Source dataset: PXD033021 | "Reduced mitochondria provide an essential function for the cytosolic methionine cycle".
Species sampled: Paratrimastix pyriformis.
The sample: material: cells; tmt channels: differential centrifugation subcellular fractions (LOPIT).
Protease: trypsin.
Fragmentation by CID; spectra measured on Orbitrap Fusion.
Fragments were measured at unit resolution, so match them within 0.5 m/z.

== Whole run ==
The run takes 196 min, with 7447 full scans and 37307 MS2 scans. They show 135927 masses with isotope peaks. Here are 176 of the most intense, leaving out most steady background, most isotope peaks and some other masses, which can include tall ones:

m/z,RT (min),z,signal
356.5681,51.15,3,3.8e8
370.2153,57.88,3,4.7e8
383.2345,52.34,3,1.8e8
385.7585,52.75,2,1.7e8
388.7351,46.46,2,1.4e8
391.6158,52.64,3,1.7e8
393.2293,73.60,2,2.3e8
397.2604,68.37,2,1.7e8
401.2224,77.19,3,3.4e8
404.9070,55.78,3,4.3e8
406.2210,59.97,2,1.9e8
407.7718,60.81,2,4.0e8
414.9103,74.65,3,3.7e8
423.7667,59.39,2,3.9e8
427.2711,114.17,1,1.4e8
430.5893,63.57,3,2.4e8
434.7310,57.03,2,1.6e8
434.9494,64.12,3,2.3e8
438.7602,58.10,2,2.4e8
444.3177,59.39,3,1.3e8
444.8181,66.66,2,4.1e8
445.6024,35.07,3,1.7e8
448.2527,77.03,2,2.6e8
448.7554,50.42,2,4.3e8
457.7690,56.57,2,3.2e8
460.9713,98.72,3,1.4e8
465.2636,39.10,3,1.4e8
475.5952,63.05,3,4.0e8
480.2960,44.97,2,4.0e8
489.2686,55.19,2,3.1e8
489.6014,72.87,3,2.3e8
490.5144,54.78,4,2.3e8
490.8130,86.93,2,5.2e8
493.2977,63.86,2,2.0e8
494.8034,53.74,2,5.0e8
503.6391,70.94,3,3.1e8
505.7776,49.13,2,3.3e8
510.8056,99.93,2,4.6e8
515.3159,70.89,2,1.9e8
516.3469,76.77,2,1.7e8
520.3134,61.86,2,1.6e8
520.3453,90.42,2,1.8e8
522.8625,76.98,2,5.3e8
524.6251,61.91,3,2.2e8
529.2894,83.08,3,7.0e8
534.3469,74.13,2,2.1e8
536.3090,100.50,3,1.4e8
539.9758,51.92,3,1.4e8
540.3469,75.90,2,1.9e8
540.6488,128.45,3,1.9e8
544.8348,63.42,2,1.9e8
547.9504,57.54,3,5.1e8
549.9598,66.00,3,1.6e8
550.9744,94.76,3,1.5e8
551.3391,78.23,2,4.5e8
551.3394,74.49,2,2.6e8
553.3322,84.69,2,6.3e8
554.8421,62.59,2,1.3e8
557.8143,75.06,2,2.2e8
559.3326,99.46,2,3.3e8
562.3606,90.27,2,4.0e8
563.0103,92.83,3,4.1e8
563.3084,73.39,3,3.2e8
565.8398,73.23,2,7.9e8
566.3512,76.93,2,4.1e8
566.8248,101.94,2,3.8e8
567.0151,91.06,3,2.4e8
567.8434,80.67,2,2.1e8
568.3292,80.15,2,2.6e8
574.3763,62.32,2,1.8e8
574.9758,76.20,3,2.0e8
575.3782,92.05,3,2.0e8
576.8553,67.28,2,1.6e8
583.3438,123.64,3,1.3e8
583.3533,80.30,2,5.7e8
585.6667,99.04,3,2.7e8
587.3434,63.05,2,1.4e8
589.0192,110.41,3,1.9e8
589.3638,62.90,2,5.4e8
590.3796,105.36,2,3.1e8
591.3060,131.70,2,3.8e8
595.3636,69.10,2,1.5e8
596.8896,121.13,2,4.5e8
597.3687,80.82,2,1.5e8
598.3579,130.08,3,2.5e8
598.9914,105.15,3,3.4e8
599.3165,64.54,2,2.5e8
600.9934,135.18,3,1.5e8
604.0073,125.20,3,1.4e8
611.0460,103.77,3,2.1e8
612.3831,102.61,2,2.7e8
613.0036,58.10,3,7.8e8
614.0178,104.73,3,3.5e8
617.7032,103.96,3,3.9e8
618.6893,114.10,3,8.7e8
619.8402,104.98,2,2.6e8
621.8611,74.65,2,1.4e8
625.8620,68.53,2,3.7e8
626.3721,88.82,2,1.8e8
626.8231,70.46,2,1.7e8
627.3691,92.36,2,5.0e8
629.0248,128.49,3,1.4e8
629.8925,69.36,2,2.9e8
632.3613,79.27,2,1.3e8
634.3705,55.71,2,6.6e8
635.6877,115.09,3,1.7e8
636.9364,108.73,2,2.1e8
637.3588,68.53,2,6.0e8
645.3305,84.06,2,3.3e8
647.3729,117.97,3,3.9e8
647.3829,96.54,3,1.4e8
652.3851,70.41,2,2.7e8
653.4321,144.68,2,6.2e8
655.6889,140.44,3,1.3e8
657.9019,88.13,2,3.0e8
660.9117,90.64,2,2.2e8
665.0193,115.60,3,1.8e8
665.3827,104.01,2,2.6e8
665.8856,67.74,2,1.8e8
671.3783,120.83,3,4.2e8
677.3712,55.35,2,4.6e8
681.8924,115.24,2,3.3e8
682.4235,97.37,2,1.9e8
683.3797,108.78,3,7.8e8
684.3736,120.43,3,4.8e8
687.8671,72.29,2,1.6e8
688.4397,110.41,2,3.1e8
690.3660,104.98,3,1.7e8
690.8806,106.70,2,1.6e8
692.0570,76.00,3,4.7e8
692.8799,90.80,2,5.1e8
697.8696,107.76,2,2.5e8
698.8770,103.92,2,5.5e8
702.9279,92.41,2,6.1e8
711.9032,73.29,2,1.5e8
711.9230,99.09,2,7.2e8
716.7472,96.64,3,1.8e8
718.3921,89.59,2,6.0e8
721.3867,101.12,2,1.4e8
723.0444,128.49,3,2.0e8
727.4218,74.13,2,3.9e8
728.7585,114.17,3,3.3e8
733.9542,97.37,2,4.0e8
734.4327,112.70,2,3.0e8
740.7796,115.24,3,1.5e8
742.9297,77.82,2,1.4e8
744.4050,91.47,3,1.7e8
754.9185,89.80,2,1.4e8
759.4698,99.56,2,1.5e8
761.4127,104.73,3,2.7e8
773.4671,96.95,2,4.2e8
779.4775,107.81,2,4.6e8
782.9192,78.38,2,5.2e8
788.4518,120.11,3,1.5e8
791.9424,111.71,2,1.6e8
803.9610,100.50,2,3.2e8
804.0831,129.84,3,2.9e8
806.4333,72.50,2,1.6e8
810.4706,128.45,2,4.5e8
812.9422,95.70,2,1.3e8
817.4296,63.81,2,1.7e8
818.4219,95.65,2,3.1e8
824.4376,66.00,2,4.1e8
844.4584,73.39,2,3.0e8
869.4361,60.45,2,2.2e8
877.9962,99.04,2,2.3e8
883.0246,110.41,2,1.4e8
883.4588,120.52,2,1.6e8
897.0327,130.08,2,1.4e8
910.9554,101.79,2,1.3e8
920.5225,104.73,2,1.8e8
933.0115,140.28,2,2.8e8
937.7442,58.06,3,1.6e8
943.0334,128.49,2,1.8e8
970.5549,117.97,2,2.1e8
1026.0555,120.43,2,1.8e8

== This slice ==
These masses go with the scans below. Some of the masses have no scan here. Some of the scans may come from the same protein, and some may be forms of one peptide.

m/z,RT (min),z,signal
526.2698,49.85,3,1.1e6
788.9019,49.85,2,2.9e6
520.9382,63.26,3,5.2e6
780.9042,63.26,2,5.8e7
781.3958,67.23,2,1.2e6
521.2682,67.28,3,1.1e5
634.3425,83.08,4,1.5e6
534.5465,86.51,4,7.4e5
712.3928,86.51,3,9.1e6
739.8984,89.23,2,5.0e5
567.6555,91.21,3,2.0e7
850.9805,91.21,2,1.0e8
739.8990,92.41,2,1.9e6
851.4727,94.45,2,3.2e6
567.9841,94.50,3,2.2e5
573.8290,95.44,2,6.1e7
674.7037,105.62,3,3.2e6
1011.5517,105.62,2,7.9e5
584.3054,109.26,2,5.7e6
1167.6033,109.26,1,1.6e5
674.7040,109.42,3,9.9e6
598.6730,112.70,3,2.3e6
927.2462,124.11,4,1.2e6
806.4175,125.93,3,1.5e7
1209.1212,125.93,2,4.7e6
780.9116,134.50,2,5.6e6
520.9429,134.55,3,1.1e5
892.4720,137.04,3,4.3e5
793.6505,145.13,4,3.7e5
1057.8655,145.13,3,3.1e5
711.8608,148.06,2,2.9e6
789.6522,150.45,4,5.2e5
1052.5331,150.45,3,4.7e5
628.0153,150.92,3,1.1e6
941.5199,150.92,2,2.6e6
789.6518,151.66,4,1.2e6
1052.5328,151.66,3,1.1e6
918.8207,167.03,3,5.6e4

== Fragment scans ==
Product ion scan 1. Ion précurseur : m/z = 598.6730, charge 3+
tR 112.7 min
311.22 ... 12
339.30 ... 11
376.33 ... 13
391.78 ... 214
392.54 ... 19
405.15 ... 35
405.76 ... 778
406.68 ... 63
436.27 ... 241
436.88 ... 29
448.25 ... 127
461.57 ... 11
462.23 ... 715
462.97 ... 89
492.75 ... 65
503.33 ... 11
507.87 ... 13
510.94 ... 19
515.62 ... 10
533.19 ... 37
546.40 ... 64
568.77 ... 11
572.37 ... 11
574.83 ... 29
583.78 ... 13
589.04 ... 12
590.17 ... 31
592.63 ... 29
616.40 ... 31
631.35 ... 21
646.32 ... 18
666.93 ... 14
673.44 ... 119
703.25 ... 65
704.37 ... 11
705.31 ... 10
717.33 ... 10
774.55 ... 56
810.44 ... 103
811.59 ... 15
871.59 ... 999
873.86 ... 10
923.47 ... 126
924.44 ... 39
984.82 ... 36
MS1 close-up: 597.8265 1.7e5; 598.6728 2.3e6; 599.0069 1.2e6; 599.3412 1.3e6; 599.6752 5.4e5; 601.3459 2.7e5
Fragment matches: 462.23 -> y3 +TWR | 533.19 -> y4 +A | 774.55 -> y7 +AGI | 871.59 -> y8 +P | 436.27 -> y8^2 | 984.82 -> y9 +L | 492.75 -> y9^2 | 590.17 -> y11^2 +GH | 616.40 -> b3 +(tmt)-C(cam)LL | 673.44 -> b4 +G | 405.76 -> b5^2 +H | 923.47 -> b6 +L | 546.40 -> b8^2 +PA | 574.83 -> b9^2 +G | 631.35 -> b10^2 +I | 810.44 -> b5 or b13^2 | 924.44 -> b6 13C
Possible sequences:
* (tmt)-C(cam)LLGHLPAGIATWR - 99%

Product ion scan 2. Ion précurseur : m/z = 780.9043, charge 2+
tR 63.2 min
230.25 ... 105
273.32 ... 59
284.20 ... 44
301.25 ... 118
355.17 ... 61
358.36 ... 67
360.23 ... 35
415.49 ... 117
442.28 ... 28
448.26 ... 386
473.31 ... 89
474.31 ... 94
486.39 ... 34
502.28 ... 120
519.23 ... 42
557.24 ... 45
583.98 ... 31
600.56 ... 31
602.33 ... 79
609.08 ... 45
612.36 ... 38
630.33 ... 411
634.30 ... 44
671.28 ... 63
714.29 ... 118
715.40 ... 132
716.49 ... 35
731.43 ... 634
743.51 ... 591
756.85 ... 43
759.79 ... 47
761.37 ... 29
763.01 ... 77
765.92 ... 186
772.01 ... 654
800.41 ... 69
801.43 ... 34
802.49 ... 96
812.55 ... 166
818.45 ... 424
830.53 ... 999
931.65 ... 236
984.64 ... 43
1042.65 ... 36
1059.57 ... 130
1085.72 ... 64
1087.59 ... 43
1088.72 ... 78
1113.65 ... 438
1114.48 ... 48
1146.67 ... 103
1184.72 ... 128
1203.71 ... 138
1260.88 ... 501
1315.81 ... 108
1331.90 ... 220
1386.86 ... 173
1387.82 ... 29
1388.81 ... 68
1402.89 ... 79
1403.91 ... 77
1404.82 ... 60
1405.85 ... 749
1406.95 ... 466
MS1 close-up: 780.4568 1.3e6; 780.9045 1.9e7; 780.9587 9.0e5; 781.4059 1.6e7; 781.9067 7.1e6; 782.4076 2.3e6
Fragment matches: 448.26 -> y4 | 634.30 -> y6 +GE | 731.43 -> y7 +P | 818.45 -> y8 +S | 931.65 -> y9 +L | 1059.57 -> y10 +Q | 1146.67 -> y11 +S | 1203.71 -> y12 +G | 1260.88 -> y13 +G | 301.25 -> b1 +(tmt)-A | 358.36 -> b2 +G | 415.49 -> b3 +G | 502.28 -> b4 +S | 630.33 -> b5 +Q | 743.51 -> b6 +L | 830.53 -> b7 +S | 984.64 -> b9 +PG | 1113.65 -> b10 +E | 1184.72 -> b11 +A | 1315.81 -> b12 +M | 1386.86 -> b13 +A | 360.23 -> y3-NH3 | 714.29 -> y7-NH3 | 800.41 -> y8-H2O | 1042.65 -> y10-NH3 | 612.36 -> b5-H2O | 812.55 -> b7-H2O | 273.32 -> a1 | 474.31 -> a4 | 715.40 -> a6 | 802.49 -> a7 | 1085.72 -> a10 | 772.01 -> prec-H2O^2 | 1114.48 -> b10 13C | 1387.82 -> b13 13C
Possible sequences:
* (tmt)-AGGSQLSPGEAMAR - 99%

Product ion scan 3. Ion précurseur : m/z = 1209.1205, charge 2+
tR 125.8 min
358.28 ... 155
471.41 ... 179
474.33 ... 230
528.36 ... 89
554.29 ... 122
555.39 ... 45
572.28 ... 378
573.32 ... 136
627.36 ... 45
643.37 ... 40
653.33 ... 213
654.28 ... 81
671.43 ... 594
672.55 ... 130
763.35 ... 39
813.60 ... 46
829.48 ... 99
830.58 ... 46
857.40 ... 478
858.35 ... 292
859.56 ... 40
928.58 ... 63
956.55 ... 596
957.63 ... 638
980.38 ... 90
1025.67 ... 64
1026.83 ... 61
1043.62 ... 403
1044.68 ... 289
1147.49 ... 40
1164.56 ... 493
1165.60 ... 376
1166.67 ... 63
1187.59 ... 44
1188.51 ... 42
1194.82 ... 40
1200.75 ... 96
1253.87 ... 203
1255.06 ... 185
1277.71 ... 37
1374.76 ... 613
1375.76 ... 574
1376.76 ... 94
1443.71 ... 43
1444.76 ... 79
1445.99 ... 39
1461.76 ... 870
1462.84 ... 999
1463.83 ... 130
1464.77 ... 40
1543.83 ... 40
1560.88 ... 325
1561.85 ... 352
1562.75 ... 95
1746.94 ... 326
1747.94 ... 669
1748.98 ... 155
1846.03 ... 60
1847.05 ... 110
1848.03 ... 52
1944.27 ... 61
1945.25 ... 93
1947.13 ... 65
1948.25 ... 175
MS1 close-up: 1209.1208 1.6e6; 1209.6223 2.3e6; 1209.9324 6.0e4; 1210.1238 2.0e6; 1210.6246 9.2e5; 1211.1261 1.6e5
Fragment matches: 474.33 -> y4 | 763.35 -> y7 +SSD | 980.38 -> y9 +GC(cam) | 1164.56 -> y11 +PS | 1277.71 -> y12 +L | 1374.76 -> y13 +P | 1461.76 -> y14 +S | 1560.88 -> y15 +V | 1746.94 -> y16 +W | 1846.03 -> y17 +V | 1947.13 -> y18 +T | 358.28 -> b1 +(tmt)-Q | 471.41 -> b2 +L | 572.28 -> b3 +T | 671.43 -> b4 +V | 857.40 -> b5 +W | 956.55 -> b6 +V | 1043.62 -> b7 +S | 1253.87 -> b9 +PL | 1944.27 -> b16 | 1147.49 -> y11-NH3 | 1443.71 -> y14-H2O | 1444.76 -> y14-NH3 | 1543.83 -> y15-NH3 | 554.29 -> b3-H2O | 653.33 -> b4-H2O | 1025.67 -> b7-H2O | 643.37 -> a4 | 829.48 -> a5 | 928.58 -> a6 | 573.32 -> b3 13C | 654.28 -> b4-H2O 13C | 672.55 -> b4 13C | 858.35 -> b5 13C | 1044.68 -> b7 13C | 1165.60 -> y11 13C | 1255.06 -> b9 13C | 1375.76 -> y13 13C | 1561.85 -> y15 13C
Possible sequences:
* (tmt)-QLTVWVSPLPSGC(cam)SSDEVAR - 99%

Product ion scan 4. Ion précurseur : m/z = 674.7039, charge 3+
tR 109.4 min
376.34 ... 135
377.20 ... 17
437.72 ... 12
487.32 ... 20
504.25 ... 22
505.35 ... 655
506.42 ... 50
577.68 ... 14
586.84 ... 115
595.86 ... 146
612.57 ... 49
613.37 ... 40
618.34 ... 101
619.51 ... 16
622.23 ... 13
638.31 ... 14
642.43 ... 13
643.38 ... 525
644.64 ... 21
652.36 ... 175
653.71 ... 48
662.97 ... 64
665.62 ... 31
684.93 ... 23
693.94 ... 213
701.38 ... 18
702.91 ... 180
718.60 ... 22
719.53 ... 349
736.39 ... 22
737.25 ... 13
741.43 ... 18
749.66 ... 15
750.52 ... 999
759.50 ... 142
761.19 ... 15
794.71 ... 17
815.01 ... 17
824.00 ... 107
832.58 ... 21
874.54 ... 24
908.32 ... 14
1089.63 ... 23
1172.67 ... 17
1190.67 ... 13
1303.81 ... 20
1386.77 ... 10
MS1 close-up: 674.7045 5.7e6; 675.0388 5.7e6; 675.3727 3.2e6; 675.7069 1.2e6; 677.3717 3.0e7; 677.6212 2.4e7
Fragment matches: 376.34 -> y1 +K(tmt) | 505.35 -> y2 +E | 618.34 -> y3 +I | 719.53 -> y4 +T | 832.58 -> y5 +I | 874.54 -> b6 | 1089.63 -> b8 +SQ | 1190.67 -> b9 +T | 595.86 -> b9^2 | 1303.81 -> b10 +I | 652.36 -> b10^2 | 702.91 -> b11^2 +T | 759.50 -> b12^2 +I | 824.00 -> b13^2 +E | 487.32 -> y2-H2O | 736.39 -> y11-H2O^2 | 586.84 -> b9-H2O^2 | 643.38 -> b10-H2O^2 | 693.94 -> b11-H2O^2 | 750.52 -> b12-H2O^2 | 377.20 -> y1 13C | 506.42 -> y2 13C | 619.51 -> y3 13C
Possible sequences:
* (tmt)-MN(deam)GNNLSQTITIEK(tmt) - 70%
* (tmt)-MNGNN(deam)LSQTITIEK(tmt) - 15%
* (tmt)-MNGN(deam)NLSQTITIEK(tmt) - 10%
These differ only in where the modification sits.

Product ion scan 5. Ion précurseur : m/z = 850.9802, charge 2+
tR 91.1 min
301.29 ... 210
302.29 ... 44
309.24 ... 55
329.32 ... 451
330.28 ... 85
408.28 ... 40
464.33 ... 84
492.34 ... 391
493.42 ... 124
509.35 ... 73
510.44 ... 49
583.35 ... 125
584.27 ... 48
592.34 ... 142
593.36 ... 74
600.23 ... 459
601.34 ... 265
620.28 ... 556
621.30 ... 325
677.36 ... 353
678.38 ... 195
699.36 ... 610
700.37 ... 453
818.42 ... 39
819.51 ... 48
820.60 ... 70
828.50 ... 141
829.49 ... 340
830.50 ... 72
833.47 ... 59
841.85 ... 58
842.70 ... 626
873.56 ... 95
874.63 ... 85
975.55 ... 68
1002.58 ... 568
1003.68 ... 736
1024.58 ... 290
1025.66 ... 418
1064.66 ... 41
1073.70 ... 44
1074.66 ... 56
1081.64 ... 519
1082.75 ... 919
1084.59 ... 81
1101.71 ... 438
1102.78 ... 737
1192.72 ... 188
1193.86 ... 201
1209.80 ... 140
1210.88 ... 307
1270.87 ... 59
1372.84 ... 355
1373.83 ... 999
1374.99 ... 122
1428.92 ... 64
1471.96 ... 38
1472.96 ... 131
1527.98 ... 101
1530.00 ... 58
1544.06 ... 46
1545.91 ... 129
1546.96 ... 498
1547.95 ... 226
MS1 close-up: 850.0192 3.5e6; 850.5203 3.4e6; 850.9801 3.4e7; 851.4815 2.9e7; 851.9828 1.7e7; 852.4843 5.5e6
Fragment matches: 600.23 -> y6 | 699.36 -> y7 +V | 828.50 -> y8 +E | 1024.58 -> y10 +PV | 1081.64 -> y11 +G | 1209.80 -> y12 +Q | 1372.84 -> y13 +Y | 329.32 -> b1 +(tmt)-V | 492.34 -> b2 +Y | 620.28 -> b3 +Q | 677.36 -> b4 +G | 873.56 -> b6 +PV | 1002.58 -> b7 +E | 1101.71 -> b8 +V | 583.35 -> y6-NH3 | 1064.66 -> y11-NH3 | 1192.72 -> y12-NH3 | 1084.59 -> b8-NH3 | 301.29 -> a1 | 592.34 -> a3 | 1073.70 -> a8 | 464.33 -> a2 or y9^2 | 493.42 -> b2 13C | 584.27 -> y6-NH3 13C | 678.38 -> b4 13C
Possible sequences:
* (tmt)-VYQGPVEVPAGTVR - 99%

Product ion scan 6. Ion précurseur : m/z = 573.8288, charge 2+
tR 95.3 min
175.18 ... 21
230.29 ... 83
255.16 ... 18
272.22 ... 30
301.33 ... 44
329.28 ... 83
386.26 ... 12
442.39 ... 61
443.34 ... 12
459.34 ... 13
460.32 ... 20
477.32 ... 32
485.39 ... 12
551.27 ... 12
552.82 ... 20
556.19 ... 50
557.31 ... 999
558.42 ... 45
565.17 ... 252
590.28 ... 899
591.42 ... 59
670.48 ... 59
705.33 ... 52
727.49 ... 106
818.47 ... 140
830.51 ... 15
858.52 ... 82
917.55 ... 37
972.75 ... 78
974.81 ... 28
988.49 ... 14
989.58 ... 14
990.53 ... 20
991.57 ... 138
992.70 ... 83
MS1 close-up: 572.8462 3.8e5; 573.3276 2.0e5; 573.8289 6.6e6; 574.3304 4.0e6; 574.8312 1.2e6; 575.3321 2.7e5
Fragment matches: 175.18 -> y1 +R | 477.32 -> y4 +GMN | 590.28 -> y5 +L | 705.33 -> y6 +D | 818.47 -> y7 +L | 329.28 -> b1 +(tmt)-V | 442.39 -> b2 +L | 557.31 -> b3 +D | 670.48 -> b4 +L | 727.49 -> b5 +G | 858.52 -> b6 +M | 972.75 -> b7 +N | 272.22 -> y2-NH3 | 301.33 -> a1 | 565.17 -> prec-H2O^2 | 443.34 -> b2 13C | 558.42 -> b3 13C | 591.42 -> y5 13C
Possible sequences:
* (tmt)-VLDLGMNR - 99%

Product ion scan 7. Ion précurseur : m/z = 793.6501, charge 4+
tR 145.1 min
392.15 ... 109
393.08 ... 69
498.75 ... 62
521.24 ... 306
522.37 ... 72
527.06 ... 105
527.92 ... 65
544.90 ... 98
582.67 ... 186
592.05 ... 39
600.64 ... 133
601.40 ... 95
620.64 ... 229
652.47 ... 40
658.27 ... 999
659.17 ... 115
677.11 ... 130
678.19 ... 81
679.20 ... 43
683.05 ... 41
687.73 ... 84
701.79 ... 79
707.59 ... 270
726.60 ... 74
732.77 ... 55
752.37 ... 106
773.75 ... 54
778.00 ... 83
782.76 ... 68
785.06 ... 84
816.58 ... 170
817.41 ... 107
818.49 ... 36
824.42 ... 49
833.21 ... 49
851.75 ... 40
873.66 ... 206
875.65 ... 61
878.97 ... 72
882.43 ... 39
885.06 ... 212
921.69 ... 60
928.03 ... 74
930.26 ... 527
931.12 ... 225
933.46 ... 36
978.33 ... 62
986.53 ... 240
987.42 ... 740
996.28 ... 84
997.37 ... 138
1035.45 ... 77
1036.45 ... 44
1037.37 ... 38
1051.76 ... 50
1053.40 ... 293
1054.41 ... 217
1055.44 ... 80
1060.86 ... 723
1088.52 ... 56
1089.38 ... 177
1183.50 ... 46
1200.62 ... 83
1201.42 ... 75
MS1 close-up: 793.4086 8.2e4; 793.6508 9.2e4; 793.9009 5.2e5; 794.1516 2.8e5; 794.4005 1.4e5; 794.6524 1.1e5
Fragment matches: 392.15 -> y3 +GC(cam)R | 521.24 -> y4 +E | 824.42 -> y7 +M(ox)GV | 996.28 -> y9 +N(deam)G | 498.75 -> y9^2 | 1053.40 -> y10 +G | 778.00 -> y21^3 | 687.73 -> b12^2 | 816.58 -> b14^2 +EE | 930.26 -> b16^2 +LN | 986.53 -> b17^2 +L | 1088.52 -> b19^2 +FG | 978.33 -> y9-H2O | 1035.45 -> y10-H2O | 1183.50 -> y11-NH3 | 522.37 -> y4 13C | 1054.41 -> y10 13C
Possible sequences:
* (tmt)-SIAAVLGANHPLEELNLFGN(deam)GM(ox)GVEGC(cam)R - 85%

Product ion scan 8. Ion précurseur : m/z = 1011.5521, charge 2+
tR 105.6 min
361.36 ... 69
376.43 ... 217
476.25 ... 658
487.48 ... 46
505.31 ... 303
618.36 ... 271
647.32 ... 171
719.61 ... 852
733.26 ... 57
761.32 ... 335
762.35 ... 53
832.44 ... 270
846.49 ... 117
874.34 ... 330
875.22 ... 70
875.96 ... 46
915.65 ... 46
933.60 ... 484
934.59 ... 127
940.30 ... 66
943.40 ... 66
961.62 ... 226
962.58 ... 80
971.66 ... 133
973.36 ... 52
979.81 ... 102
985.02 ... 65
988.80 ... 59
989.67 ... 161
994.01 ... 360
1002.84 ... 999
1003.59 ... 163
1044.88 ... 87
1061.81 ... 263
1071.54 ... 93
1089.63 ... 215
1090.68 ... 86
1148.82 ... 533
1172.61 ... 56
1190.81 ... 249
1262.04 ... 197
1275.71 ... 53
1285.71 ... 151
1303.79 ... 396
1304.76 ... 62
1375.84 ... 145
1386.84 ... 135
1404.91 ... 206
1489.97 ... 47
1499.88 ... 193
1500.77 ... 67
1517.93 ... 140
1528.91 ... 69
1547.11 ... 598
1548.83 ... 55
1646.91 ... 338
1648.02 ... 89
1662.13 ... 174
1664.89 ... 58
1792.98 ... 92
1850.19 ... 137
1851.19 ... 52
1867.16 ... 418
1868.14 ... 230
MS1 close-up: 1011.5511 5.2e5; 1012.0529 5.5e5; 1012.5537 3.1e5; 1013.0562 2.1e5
Fragment matches: 376.43 -> y1 +K(tmt) | 618.36 -> y3 +IE | 719.61 -> y4 +T | 832.44 -> y5 +I | 933.60 -> y6 +T | 1061.81 -> y7 +Q | 1148.82 -> y8 +S | 1262.04 -> y9 +L | 1375.84 -> y10 +N | 1547.11 -> y12 +GN | 1662.13 -> y13 +N(deam) | 361.36 -> b1 +(tmt)-M | 476.25 -> b2 +N(deam) | 647.32 -> b4 +GN | 761.32 -> b5 +N | 874.34 -> b6 +L | 961.62 -> b7 +S | 1089.63 -> b8 +Q | 1190.81 -> b9 +T | 1303.79 -> b10 +I | 1404.91 -> b11 +T | 1517.93 -> b12 +I | 1646.91 -> b13 +E | 487.48 -> y2-H2O | 915.65 -> y6-H2O | 1044.88 -> y7-NH3 | 1528.91 -> y12-H2O | 943.40 -> b7-H2O | 1071.54 -> b8-H2O | 1172.61 -> b9-H2O | 1285.71 -> b10-H2O | 1386.84 -> b11-H2O | 1499.88 -> b12-H2O | 846.49 -> a6 | 1275.71 -> a10 | 505.31 -> a3 or y2 | 1002.84 -> prec-H2O^2 | 762.35 -> b5 13C | 875.22 -> b6 13C | 934.59 -> y6 13C | 962.58 -> b7 13C | 1090.68 -> b8 13C | 1304.76 -> b10 13C | 1648.02 -> b13 13C
Possible sequences:
* (tmt)-MN(deam)GNNLSQTITIEK(tmt) - 99%

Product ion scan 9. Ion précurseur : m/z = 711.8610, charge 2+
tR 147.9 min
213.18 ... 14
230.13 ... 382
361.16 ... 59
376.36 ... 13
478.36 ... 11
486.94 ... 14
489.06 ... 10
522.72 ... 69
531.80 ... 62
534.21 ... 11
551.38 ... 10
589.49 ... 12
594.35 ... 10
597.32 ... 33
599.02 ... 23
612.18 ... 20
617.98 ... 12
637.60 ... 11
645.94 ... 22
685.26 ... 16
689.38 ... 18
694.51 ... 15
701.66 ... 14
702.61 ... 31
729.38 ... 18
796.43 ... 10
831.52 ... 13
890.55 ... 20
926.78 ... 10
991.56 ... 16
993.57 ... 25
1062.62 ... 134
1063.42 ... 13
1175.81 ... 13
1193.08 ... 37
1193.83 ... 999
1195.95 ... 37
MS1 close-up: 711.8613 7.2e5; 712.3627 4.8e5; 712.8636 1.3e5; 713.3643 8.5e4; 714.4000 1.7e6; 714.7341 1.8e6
Fragment matches: 230.13 -> y2 +PN | 361.16 -> y3 +M | 890.55 -> b6 | 991.56 -> b7 +T | 1062.62 -> b8 +A | 1193.83 -> b9 +M | 1063.42 -> b8 13C
Possible sequences:
* (tmt)-FLDLGDTAMPN - 85%

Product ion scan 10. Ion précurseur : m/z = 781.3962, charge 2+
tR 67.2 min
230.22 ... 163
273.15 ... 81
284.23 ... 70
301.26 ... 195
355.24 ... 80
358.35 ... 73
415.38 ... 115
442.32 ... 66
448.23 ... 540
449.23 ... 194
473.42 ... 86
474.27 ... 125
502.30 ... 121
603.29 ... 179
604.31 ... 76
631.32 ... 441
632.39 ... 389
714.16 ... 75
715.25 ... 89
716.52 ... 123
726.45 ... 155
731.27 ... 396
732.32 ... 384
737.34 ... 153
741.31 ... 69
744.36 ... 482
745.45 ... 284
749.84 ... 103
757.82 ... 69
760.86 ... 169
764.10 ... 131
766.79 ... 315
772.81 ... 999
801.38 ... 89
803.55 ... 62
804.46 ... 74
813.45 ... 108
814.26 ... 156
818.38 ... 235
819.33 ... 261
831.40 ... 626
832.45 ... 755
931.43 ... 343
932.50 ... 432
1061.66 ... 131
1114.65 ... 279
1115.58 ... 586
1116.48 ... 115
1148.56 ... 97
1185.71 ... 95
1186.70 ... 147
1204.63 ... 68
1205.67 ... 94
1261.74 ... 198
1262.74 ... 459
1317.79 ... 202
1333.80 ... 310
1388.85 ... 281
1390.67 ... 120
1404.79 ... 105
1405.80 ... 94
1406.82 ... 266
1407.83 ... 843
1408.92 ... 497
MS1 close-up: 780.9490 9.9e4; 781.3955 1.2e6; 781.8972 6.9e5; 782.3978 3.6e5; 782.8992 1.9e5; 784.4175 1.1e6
Relative to scan 2, the neutral mass is about 0.98 Da heavier. The peaks in common include scan 2's b1, b2, b3, b4, y4, y7, y8 and y9.
Fragment matches: 448.23 -> y4 | 731.27 -> y7 +PGE | 818.38 -> y8 +S | 931.43 -> y9 +L | 1204.63 -> y12 +GSQ(deam) | 301.26 -> b1 +(tmt)-A | 358.35 -> b2 +G | 415.38 -> b3 +G | 502.30 -> b4 +S | 631.32 -> b5 +Q(deam) | 744.36 -> b6 +L | 831.40 -> b7 +S | 1114.65 -> b10 +PGE | 1185.71 -> b11 +A | 801.38 -> y8-NH3 | 726.45 -> b6-H2O | 813.45 -> b7-H2O | 273.15 -> a1 | 474.27 -> a4 | 603.29 -> a5 | 803.55 -> a7 | 772.81 -> prec-H2O^2 | 449.23 -> y4 13C | 745.45 -> b6 13C
Possible sequences:
* (tmt)-AGGSQ(deam)LSPGEAMAR - 99%

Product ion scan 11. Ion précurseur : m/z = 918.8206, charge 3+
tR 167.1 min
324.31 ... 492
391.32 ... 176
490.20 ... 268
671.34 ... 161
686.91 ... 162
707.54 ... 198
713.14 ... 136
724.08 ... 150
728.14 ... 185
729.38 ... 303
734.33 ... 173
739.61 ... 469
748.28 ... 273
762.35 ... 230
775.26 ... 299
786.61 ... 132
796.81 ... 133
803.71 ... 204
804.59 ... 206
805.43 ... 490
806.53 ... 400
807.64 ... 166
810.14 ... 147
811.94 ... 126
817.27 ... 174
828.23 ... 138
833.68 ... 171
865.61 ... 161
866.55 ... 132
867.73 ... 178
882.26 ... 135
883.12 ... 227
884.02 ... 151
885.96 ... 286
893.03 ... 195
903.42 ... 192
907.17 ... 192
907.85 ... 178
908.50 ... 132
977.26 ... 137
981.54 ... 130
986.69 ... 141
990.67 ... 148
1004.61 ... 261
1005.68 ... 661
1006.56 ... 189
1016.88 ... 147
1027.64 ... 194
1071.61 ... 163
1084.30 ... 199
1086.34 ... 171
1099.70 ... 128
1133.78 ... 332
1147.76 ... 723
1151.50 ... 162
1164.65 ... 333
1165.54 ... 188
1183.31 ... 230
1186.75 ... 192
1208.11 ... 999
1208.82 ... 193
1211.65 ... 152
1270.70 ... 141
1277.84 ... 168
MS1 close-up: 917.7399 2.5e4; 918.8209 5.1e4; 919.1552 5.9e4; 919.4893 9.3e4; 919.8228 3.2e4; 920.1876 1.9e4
Fragment matches: 391.32 -> y3 +ESR | 490.20 -> y4 +V | 775.26 -> y7 +GEV | 903.42 -> y8 +Q | 1004.61 -> y9 +T | 1151.50 -> y22^2 | 1208.11 -> y23^2 +I | 990.67 -> b19^2 | 739.61 -> b15^2 or y13^2 | 1164.65 -> y10 or b12 | 1277.84 -> b13 or y11
Possible sequences:
* LNLIAQAGAQALIEAIC(cam)TQGEVVESR - 45%

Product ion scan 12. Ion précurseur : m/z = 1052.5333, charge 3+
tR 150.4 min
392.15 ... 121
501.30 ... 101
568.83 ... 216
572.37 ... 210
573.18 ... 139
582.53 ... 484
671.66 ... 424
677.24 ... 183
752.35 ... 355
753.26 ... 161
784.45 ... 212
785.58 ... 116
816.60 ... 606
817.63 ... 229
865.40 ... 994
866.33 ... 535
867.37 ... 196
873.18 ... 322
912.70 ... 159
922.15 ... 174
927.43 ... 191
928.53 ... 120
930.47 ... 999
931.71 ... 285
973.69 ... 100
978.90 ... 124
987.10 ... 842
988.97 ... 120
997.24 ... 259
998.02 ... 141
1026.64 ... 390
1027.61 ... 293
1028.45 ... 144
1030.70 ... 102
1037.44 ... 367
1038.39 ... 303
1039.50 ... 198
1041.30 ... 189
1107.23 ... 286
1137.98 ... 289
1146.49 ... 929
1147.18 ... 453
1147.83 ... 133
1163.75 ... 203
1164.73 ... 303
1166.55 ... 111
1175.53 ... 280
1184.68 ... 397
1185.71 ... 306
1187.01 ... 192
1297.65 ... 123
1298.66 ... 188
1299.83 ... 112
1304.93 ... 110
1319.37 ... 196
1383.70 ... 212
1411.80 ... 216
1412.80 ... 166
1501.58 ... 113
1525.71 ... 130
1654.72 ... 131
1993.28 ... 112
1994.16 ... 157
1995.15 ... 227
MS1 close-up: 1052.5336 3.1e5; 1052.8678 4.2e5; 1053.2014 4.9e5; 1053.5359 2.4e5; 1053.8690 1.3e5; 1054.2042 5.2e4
Against scan 7, the neutral mass is about 15.99 Da lighter. Recurring here: scan 7's b14^2, b16^2 and y3. Shifted by that mass: that scan's y10 to 1037.44.
Fragment matches: 392.15 -> y3 +GC(cam)R | 677.24 -> y6 +GVE | 865.40 -> y8 +GM | 1037.44 -> y10 +GN(deam) | 1184.68 -> y11 +F | 1297.65 -> y12 +L | 997.24 -> y18^2 | 1187.01 -> y22^2 | 501.30 -> b3 +(tmt)-SIA | 572.37 -> b4 +A | 784.45 -> b6 +VL | 912.70 -> b8 +GA | 1026.64 -> b9 +N | 1163.75 -> b10 +H | 582.53 -> b10^2 | 752.35 -> b13^2 +PLE | 816.60 -> b14^2 +E | 873.18 -> b15^2 +L | 930.47 -> b16^2 +N | 1146.49 -> b20^2 | 1166.55 -> y11-H2O | 1319.37 -> y25-H2O^2 | 785.58 -> b6 13C | 866.33 -> y8 13C | 1027.61 -> b9 13C | 1038.39 -> y10 13C | 1185.71 -> y11 13C
Possible sequences:
* (tmt)-SIAAVLGANHPLEELNLFGN(deam)GMGVEGC(cam)R - 98%

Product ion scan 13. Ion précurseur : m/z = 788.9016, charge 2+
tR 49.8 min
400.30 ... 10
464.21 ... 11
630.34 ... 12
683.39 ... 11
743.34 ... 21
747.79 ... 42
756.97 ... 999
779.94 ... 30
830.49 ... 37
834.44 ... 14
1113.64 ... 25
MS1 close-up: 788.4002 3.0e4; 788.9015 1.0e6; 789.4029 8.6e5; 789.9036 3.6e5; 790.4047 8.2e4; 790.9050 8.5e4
Compared with scan 2, the neutral mass is about 15.99 Da heavier. The peaks in common include scan 2's b5, b6, b7 and b10. Moved by the same mass: scan 2's y4 to 464.21, y8 to 834.44.
Fragment matches: 464.21 -> y4 | 834.44 -> y8 | 630.34 -> b5 | 743.34 -> b6 +L | 830.49 -> b7 +S | 1113.64 -> b10 +PGE | 779.94 -> prec-H2O^2
Possible sequences:
* (tmt)-AGGSQLSPGEAM(ox)AR - 90%

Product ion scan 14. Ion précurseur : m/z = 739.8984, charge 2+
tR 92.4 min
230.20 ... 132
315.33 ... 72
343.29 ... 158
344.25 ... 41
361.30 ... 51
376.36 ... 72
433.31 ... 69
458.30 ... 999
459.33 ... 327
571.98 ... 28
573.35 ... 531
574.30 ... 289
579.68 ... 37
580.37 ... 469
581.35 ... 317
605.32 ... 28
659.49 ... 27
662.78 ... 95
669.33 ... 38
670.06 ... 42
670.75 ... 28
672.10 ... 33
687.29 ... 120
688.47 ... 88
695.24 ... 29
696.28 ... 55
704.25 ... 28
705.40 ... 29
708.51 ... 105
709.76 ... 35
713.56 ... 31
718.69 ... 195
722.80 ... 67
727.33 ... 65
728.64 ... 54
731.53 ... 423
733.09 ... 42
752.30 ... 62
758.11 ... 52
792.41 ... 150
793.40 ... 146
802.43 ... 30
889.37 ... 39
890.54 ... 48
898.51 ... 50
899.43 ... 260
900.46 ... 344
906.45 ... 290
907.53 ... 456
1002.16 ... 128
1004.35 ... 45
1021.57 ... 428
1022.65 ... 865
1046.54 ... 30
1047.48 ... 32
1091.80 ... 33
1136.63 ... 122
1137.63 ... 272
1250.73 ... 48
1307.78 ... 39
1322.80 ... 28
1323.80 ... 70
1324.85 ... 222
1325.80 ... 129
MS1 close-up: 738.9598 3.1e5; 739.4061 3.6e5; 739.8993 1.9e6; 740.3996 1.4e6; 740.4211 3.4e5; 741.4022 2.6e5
Fragment matches: 376.36 -> y1 +K(tmt) | 433.31 -> y2 +G | 580.37 -> y3 +F | 792.41 -> y5 +PD | 906.45 -> y6 +N | 1021.57 -> y7 +D | 1136.63 -> y8 +N(deam) | 343.29 -> b1 +(tmt)-L | 458.30 -> b2 +N(deam) | 573.35 -> b3 +D | 687.29 -> b4 +N | 899.43 -> b6 +PD | 1046.54 -> b7 +F | 669.33 -> b4-H2O | 315.33 -> a1 | 459.33 -> b2 13C
Possible sequences:
* (tmt)-LN(deam)DNPDFGK(tmt) - 99%

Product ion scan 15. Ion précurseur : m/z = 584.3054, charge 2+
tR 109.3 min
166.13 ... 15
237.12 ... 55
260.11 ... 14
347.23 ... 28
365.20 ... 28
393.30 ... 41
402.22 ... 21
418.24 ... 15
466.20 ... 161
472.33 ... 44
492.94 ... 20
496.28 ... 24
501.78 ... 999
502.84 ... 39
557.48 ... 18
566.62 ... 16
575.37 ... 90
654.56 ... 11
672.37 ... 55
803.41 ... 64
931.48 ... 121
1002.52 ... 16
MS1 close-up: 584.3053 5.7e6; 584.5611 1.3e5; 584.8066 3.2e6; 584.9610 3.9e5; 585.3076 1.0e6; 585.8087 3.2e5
Fragment matches: 166.13 -> y1 +F | 237.12 -> y2 +A | 365.20 -> y3 +Q | 496.28 -> y4 +M | 472.33 -> b2 +(tmt)-NQ | 672.37 -> b4 +LS | 803.41 -> b5 +M | 931.48 -> b6 +Q | 1002.52 -> b7 +A | 347.23 -> y3-H2O | 575.37 -> prec-H2O^2
Possible sequences:
* (tmt)-NQLSMQAF - 99%

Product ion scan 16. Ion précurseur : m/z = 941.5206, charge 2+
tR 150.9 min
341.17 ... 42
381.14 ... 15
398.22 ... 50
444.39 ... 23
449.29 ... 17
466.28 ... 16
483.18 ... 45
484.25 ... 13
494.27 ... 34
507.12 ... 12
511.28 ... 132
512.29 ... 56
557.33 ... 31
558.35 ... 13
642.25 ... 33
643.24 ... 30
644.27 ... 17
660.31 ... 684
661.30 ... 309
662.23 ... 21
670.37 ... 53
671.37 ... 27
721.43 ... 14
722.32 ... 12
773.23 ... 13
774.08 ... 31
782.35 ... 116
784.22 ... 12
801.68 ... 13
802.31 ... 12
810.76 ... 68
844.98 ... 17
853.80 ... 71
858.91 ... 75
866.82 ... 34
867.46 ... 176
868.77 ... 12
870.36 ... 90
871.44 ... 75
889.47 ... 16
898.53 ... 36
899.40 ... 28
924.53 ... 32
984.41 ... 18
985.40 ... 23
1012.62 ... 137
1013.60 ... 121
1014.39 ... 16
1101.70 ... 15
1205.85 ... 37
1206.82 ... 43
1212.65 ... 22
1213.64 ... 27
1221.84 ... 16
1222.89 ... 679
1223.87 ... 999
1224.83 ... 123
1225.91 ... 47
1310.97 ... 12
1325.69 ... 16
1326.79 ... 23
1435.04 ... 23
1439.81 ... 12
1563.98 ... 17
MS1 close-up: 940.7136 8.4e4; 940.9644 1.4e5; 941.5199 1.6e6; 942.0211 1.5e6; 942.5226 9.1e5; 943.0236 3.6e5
Fragment matches: 660.31 -> y6 | 870.36 -> y8 +PI | 1212.65 -> y11 +NNN | 444.39 -> b2 +(tmt)-TL | 557.33 -> b3 +L | 670.37 -> b4 +L | 898.53 -> b6 +NN | 1012.62 -> b7 +N | 1222.89 -> b9 +PI | 642.25 -> y6-H2O | 1205.85 -> b9-NH3 | 558.35 -> b3 13C | 661.30 -> y6 13C | 671.37 -> b4 13C
Possible sequences:
* (tmt)-TLLLNNNPIPNEGIM - 99%

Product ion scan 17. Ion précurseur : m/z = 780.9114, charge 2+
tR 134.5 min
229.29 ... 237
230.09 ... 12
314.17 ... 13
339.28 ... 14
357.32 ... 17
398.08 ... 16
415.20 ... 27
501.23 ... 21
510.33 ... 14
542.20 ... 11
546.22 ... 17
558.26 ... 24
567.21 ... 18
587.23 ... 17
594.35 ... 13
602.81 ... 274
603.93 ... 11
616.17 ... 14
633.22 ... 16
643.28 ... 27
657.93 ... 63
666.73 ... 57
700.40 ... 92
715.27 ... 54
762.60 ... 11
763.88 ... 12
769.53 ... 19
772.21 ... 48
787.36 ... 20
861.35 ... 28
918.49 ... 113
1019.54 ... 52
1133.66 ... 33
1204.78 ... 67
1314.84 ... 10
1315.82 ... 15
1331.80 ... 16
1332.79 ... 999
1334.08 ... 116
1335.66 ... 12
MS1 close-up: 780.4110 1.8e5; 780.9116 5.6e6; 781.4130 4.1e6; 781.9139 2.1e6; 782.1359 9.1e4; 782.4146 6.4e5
Fragment matches: 229.29 -> y2 +PL | 643.28 -> y6 | 861.35 -> y8 +SM | 700.40 -> b4 | 787.36 -> b5 +S | 918.49 -> b6 +M | 1019.54 -> b7 +T | 1133.66 -> b8 +N | 1204.78 -> b9 +A | 1332.79 -> b10 +Q
Possible sequences:
* (tmt)-ELDISMTNAQPL - 99%

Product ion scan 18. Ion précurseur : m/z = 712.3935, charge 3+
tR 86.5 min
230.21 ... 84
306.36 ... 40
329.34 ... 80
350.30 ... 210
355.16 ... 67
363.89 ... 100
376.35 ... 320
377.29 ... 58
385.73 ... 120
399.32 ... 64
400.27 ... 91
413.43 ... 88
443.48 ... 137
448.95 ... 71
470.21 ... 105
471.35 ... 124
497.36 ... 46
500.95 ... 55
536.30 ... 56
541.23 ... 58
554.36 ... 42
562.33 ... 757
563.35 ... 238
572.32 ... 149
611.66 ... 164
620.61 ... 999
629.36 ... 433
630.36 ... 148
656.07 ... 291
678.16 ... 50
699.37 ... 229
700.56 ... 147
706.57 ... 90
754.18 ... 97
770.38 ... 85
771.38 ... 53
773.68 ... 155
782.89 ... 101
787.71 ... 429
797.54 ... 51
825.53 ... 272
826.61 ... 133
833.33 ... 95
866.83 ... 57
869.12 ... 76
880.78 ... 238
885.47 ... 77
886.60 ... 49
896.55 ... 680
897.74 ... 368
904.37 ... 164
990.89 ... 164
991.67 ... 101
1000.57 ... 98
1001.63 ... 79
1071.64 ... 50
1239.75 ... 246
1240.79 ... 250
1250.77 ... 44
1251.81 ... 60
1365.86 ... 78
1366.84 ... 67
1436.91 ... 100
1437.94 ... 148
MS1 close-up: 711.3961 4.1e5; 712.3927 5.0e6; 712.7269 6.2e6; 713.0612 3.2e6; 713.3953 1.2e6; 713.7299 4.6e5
Fragment matches: 376.35 -> y1 +K(tmt) | 562.33 -> y2 +W | 699.37 -> y3 +H | 350.30 -> y3^2 | 770.38 -> y4 +A | 385.73 -> y4^2 | 885.47 -> y5 +D | 443.48 -> y5^2 | 1000.57 -> y6 +D | 500.95 -> y6^2 | 1071.64 -> y7 +A | 536.30 -> y7^2 | 1239.75 -> y9 +PA | 620.61 -> y9^2 | 656.07 -> y10^2 +A | 754.18 -> y12^2 +PV | 782.89 -> y13^2 +G | 833.33 -> y14^2 +T | 904.37 -> y16^2 +AA | 329.34 -> b1 +(tmt)-V | 400.27 -> b2 +A | 471.35 -> b3 +A | 572.32 -> b4 +T | 629.36 -> b5 +G | 363.89 -> b6^2 +P | 825.53 -> b7 +V | 413.43 -> b7^2 | 896.55 -> b8 +A | 448.95 -> b8^2 | 497.36 -> b9^2 +P | 1250.77 -> b12 +AAD | 1365.86 -> b13 +D | 787.71 -> b15^2 +AH | 880.78 -> b16^2 +W | 554.36 -> b4-H2O | 797.54 -> a7 | 706.57 -> prec-H2O^3 | 377.29 -> y1 13C | 563.35 -> y2 13C | 630.36 -> b5 13C | 771.38 -> y4 13C | 826.61 -> b7 13C | 886.60 -> y5 13C | 897.74 -> b8 13C | 1001.63 -> y6 13C | 1366.84 -> b13 13C
Possible sequences:
* (tmt)-VAATGPVAPAADDAHWK(tmt) - 99%

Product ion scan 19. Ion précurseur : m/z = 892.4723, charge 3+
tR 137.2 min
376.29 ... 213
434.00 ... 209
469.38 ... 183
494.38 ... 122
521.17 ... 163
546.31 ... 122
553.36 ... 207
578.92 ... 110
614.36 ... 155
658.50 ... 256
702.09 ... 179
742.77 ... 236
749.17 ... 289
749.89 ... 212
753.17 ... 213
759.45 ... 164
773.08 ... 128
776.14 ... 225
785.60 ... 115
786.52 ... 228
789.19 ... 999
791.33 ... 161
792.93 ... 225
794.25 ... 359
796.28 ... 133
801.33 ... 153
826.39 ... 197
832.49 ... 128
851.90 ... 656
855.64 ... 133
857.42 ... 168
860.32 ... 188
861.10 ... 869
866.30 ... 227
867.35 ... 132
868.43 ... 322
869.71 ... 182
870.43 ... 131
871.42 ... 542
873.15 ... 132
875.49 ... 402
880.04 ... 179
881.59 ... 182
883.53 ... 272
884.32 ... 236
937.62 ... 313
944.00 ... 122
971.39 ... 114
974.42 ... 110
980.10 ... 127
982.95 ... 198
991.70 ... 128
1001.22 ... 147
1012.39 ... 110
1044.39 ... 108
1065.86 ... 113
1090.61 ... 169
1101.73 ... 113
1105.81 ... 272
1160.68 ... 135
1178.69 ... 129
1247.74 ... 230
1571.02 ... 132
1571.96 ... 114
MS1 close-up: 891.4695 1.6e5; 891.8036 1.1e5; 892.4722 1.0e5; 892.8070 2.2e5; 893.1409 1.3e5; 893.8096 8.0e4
Fragment matches: 546.31 -> y4 | 974.42 -> y8 | 1160.68 -> y10 +AD | 870.43 -> y16^2 | 614.36 -> b4 | 376.29 -> b5^2 +H | 866.30 -> b6 +D | 434.00 -> b6^2 | 937.62 -> b7 +A | 469.38 -> b7^2 | 553.36 -> b9^2 +PA | 658.50 -> b11^2 +PL | 702.09 -> b12^2 +S | 794.25 -> b14^2 +LA | 851.90 -> b15^2 +D | 944.00 -> b17^2 +LA | 1001.22 -> b18^2 +D | 861.10 -> y7 or y16-H2O^2 | 867.35 -> b6 13C
Possible sequences:
* (tmt)-LALSHDAPAPLSLADLADEQGWR - 99%

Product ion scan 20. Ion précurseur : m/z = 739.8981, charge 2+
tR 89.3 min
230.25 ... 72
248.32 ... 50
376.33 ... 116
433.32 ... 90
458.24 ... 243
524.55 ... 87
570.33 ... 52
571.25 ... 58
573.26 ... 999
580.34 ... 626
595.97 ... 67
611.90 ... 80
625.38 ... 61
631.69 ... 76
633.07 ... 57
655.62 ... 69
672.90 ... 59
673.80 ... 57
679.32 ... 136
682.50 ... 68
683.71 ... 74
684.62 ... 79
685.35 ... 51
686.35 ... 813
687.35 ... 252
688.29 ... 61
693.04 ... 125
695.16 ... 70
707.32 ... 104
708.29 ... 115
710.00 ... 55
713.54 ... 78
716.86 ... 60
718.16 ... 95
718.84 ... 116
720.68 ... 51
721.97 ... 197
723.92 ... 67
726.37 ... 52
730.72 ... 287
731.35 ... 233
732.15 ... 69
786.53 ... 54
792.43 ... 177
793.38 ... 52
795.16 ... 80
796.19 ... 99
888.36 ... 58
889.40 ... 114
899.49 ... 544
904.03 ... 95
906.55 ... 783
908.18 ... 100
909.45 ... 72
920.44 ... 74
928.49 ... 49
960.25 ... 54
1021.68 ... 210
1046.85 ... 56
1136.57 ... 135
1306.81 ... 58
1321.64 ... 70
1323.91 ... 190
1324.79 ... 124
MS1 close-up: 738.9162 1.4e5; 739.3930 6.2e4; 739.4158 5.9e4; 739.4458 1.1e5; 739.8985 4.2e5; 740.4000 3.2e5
Same precursor as scan 14, but 3 min earlier. Recurring here: scan 14's b6, y1, y2, y3, y5, y6, y7 and y8.
Fragment matches: 376.33 -> y1 +K(tmt) | 433.32 -> y2 +G | 580.34 -> y3 +F | 792.43 -> y5 +PD | 906.55 -> y6 +N | 1021.68 -> y7 +D | 1136.57 -> y8 +N(deam) | 458.24 -> b2 +(tmt)-LN(deam) | 573.26 -> b3 +D | 899.49 -> b6 +NPD | 889.40 -> y6-NH3 | 730.72 -> prec-H2O^2 | 793.38 -> y5 13C
Possible sequences:
* (tmt)-LN(deam)DNPDFGK(tmt) - 99%

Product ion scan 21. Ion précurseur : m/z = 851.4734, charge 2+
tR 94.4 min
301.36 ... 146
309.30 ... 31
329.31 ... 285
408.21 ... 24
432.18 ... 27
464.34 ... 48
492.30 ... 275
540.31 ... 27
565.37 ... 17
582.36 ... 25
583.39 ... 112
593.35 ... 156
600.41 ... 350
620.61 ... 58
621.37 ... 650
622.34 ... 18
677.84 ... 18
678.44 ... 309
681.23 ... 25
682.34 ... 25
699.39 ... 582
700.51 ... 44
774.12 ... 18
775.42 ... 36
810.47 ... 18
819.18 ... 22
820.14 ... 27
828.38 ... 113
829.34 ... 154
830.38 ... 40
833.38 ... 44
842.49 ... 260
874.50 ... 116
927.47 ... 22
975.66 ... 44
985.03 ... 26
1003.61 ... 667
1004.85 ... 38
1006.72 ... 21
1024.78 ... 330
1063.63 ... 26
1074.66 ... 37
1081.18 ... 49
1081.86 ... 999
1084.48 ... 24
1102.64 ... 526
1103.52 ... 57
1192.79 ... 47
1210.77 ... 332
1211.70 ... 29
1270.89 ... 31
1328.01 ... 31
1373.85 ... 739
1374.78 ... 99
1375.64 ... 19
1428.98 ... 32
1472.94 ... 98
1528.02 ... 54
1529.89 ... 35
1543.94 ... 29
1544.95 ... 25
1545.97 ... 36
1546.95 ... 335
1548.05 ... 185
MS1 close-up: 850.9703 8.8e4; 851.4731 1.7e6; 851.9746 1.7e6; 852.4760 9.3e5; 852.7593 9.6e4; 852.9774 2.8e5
Compared with scan 5, this peptide measures about 0.99 Da heavier. Recurring here: that scan's b1, b2, y6, y7, y8, y10 and y11.
Fragment matches: 432.18 -> y4 | 600.41 -> y6 +PA | 699.39 -> y7 +V | 828.38 -> y8 +E | 927.47 -> y9 +V | 1024.78 -> y10 +P | 1081.86 -> y11 +G | 1210.77 -> y12 +Q(deam) | 1373.85 -> y13 +Y | 329.31 -> b1 +(tmt)-V | 492.30 -> b2 +Y | 621.37 -> b3 +Q(deam) | 678.44 -> b4 +G | 775.42 -> b5 +P | 874.50 -> b6 +V | 1003.61 -> b7 +E | 1102.64 -> b8 +V | 1270.89 -> b10 +PA | 1328.01 -> b11 +G | 1428.98 -> b12 +T | 1528.02 -> b13 +V | 582.36 -> y6-H2O | 583.39 -> y6-NH3 | 810.47 -> y8-H2O | 1006.72 -> y10-H2O | 1063.63 -> y11-H2O | 1192.79 -> y12-H2O | 301.36 -> a1 | 593.35 -> a3 | 975.66 -> a7 | 1074.66 -> a8 | 842.49 -> prec-H2O^2 | 622.34 -> b3 13C | 700.51 -> y7 13C | 1103.52 -> b8 13C | 1211.70 -> y12 13C | 1374.78 -> y13 13C
Possible sequences:
* (tmt)-VYQ(deam)GPVEVPAGTVR - 99%

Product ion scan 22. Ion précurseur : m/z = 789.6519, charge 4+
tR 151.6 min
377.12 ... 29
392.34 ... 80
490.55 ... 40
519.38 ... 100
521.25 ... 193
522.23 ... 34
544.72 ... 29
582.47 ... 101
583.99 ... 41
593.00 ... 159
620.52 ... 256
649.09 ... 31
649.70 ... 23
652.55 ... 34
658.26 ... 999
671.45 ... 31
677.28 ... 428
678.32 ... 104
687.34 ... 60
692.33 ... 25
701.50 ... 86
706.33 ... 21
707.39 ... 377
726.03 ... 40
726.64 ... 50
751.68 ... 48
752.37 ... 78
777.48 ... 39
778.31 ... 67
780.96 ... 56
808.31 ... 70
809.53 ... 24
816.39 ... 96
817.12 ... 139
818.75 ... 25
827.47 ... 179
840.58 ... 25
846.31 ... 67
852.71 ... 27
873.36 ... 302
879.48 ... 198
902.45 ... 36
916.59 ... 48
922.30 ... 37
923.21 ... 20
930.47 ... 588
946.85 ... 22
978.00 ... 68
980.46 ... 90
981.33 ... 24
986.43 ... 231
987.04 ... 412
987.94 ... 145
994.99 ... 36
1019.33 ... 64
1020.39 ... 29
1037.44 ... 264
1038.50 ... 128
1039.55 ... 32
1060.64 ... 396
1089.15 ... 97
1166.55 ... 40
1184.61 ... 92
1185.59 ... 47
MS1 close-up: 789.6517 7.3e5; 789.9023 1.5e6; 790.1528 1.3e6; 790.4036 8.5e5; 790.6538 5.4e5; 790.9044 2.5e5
The same neutral mass as scan 12, at another charge. Shared peaks include that scan's b10^2, b14^2, b15^2, b16^2, y3, y6, y10 and y11.
Fragment matches: 392.34 -> y3 +GC(cam)R | 521.25 -> y4 +E | 677.28 -> y6 +GV | 808.31 -> y7 +M | 980.46 -> y9 +N(deam)G | 1037.44 -> y10 +G | 519.38 -> y10^2 | 1184.61 -> y11 +F | 593.00 -> y11^2 | 706.33 -> y13^2 +NL | 827.47 -> y15^2 +EL | 671.45 -> b5 | 582.47 -> b10^2 | 816.39 -> b14^2 | 873.36 -> b15^2 +L | 930.47 -> b16^2 +N | 987.04 -> b17^2 +L | 1166.55 -> y11-H2O | 522.23 -> y4 13C | 678.32 -> y6 13C | 981.33 -> y9 13C | 1038.50 -> y10 13C | 1185.59 -> y11 13C
Possible sequences:
* (tmt)-SIAAVLGANHPLEELNLFGN(deam)GMGVEGC(cam)R - 90%

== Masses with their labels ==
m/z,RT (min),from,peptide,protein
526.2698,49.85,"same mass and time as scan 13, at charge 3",(tmt)-AGGSQLSPGEAM(ox)AR,Ubiquitinconjugating enzyme subfamily protein (A0ABQ8UK41)
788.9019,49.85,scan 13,(tmt)-AGGSQLSPGEAM(ox)AR,Ubiquitinconjugating enzyme subfamily protein (A0ABQ8UK41)
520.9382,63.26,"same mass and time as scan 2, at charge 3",(tmt)-AGGSQLSPGEAMAR,Ubiquitinconjugating enzyme subfamily protein (A0ABQ8UK41)
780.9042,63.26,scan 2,(tmt)-AGGSQLSPGEAMAR,Ubiquitinconjugating enzyme subfamily protein (A0ABQ8UK41)
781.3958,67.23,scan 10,(tmt)-AGGSQ(deam)LSPGEAMAR,Ubiquitinconjugating enzyme subfamily protein (A0ABQ8UK41)
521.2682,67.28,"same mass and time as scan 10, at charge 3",(tmt)-AGGSQ(deam)LSPGEAMAR,Ubiquitinconjugating enzyme subfamily protein (A0ABQ8UK41)
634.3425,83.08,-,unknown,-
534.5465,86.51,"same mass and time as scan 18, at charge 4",(tmt)-VAATGPVAPAADDAHWK(tmt),Ubiquitinconjugating enzyme subfamily protein (A0ABQ8UK41)
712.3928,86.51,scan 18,(tmt)-VAATGPVAPAADDAHWK(tmt),Ubiquitinconjugating enzyme subfamily protein (A0ABQ8UK41)
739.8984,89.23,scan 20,(tmt)-LN(deam)DNPDFGK(tmt),Ubiquitinconjugating enzyme subfamily protein (A0ABQ8UK41)
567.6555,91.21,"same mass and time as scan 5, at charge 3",(tmt)-VYQGPVEVPAGTVR,Ubiquitinconjugating enzyme subfamily protein (A0ABQ8UK41)
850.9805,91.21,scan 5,(tmt)-VYQGPVEVPAGTVR,Ubiquitinconjugating enzyme subfamily protein (A0ABQ8UK41)
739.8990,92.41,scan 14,(tmt)-LN(deam)DNPDFGK(tmt),Ubiquitinconjugating enzyme subfamily protein (A0ABQ8UK41)
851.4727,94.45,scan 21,(tmt)-VYQ(deam)GPVEVPAGTVR,Ubiquitinconjugating enzyme subfamily protein (A0ABQ8UK41)
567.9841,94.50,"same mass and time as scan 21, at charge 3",(tmt)-VYQ(deam)GPVEVPAGTVR,Ubiquitinconjugating enzyme subfamily protein (A0ABQ8UK41)
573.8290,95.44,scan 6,(tmt)-VLDLGMNR,Ubiquitinconjugating enzyme subfamily protein (A0ABQ8UK41)
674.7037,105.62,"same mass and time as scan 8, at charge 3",(tmt)-MN(deam)GNNLSQTITIEK(tmt),Ubiquitinconjugating enzyme subfamily protein (A0ABQ8UK41)
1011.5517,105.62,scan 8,(tmt)-MN(deam)GNNLSQTITIEK(tmt),Ubiquitinconjugating enzyme subfamily protein (A0ABQ8UK41)
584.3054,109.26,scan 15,(tmt)-NQLSMQAF,Ubiquitinconjugating enzyme subfamily protein (A0ABQ8UK41)
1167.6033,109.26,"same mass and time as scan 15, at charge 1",(tmt)-NQLSMQAF,Ubiquitinconjugating enzyme subfamily protein (A0ABQ8UK41)
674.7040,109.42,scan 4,(tmt)-MN(deam)GNNLSQTITIEK(tmt) (site uncertain),Ubiquitinconjugating enzyme subfamily protein (A0ABQ8UK41)
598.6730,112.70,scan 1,(tmt)-C(cam)LLGHLPAGIATWR,Ubiquitinconjugating enzyme subfamily protein (A0ABQ8UK41)
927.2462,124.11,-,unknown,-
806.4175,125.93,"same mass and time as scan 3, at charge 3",(tmt)-QLTVWVSPLPSGC(cam)SSDEVAR,Ubiquitinconjugating enzyme subfamily protein (A0ABQ8UK41)
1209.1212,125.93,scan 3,(tmt)-QLTVWVSPLPSGC(cam)SSDEVAR,Ubiquitinconjugating enzyme subfamily protein (A0ABQ8UK41)
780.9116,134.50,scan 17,(tmt)-ELDISMTNAQPL,Ubiquitinconjugating enzyme subfamily protein (A0ABQ8UK41)
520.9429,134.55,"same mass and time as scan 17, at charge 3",(tmt)-ELDISMTNAQPL,Ubiquitinconjugating enzyme subfamily protein (A0ABQ8UK41)
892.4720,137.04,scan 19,(tmt)-LALSHDAPAPLSLADLADEQGWR,Ubiquitinconjugating enzyme subfamily protein (A0ABQ8UK41)
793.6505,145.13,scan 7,(tmt)-SIAAVLGANHPLEELNLFGN(deam)GM(ox)GVEGC(cam)R,Ubiquitinconjugating enzyme subfamily protein (A0ABQ8UK41)
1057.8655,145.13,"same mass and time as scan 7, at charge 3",(tmt)-SIAAVLGANHPLEELNLFGN(deam)GM(ox)GVEGC(cam)R,Ubiquitinconjugating enzyme subfamily protein (A0ABQ8UK41)
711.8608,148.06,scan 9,(tmt)-FLDLGDTAMPN,Ubiquitinconjugating enzyme subfamily protein (A0ABQ8UK41)
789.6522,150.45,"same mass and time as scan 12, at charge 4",(tmt)-SIAAVLGANHPLEELNLFGN(deam)GMGVEGC(cam)R,Ubiquitinconjugating enzyme subfamily protein (A0ABQ8UK41)
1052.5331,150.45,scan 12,(tmt)-SIAAVLGANHPLEELNLFGN(deam)GMGVEGC(cam)R,Ubiquitinconjugating enzyme subfamily protein (A0ABQ8UK41)
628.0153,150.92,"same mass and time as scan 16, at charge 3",(tmt)-TLLLNNNPIPNEGIM,Ubiquitinconjugating enzyme subfamily protein (A0ABQ8UK41)
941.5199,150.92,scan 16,(tmt)-TLLLNNNPIPNEGIM,Ubiquitinconjugating enzyme subfamily protein (A0ABQ8UK41)
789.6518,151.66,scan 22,(tmt)-SIAAVLGANHPLEELNLFGN(deam)GMGVEGC(cam)R,Ubiquitinconjugating enzyme subfamily protein (A0ABQ8UK41)
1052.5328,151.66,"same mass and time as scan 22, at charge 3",(tmt)-SIAAVLGANHPLEELNLFGN(deam)GMGVEGC(cam)R,Ubiquitinconjugating enzyme subfamily protein (A0ABQ8UK41)
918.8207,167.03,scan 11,LNLIAQAGAQALIEAIC(cam)TQGEVVESR (only a guess),"Ubiquitinconjugating enzyme subfamily protein (A0ABQ8UK41), if the peptide is right"

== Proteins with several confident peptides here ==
- Scans 1, 2, 3, 4, 5, 6, 7, 8, 9, 10, 12, 13, 14, 15, 16, 17, 18, 19, 20, 21 and 22: 14 peptides of Ubiquitinconjugating enzyme subfamily protein (PAPYR_6789, A0ABQ8UK41). These scans cover residues 556-572, 578-591, 597-610, 613-635, 717-725, 800-811, 927-940, 976-986, 1010-1017, 1038-1051, 1160-1187, 1201-1208, 1300-1314 and 1344-1363 of its 1479 residues. Scan 11 may belong here too.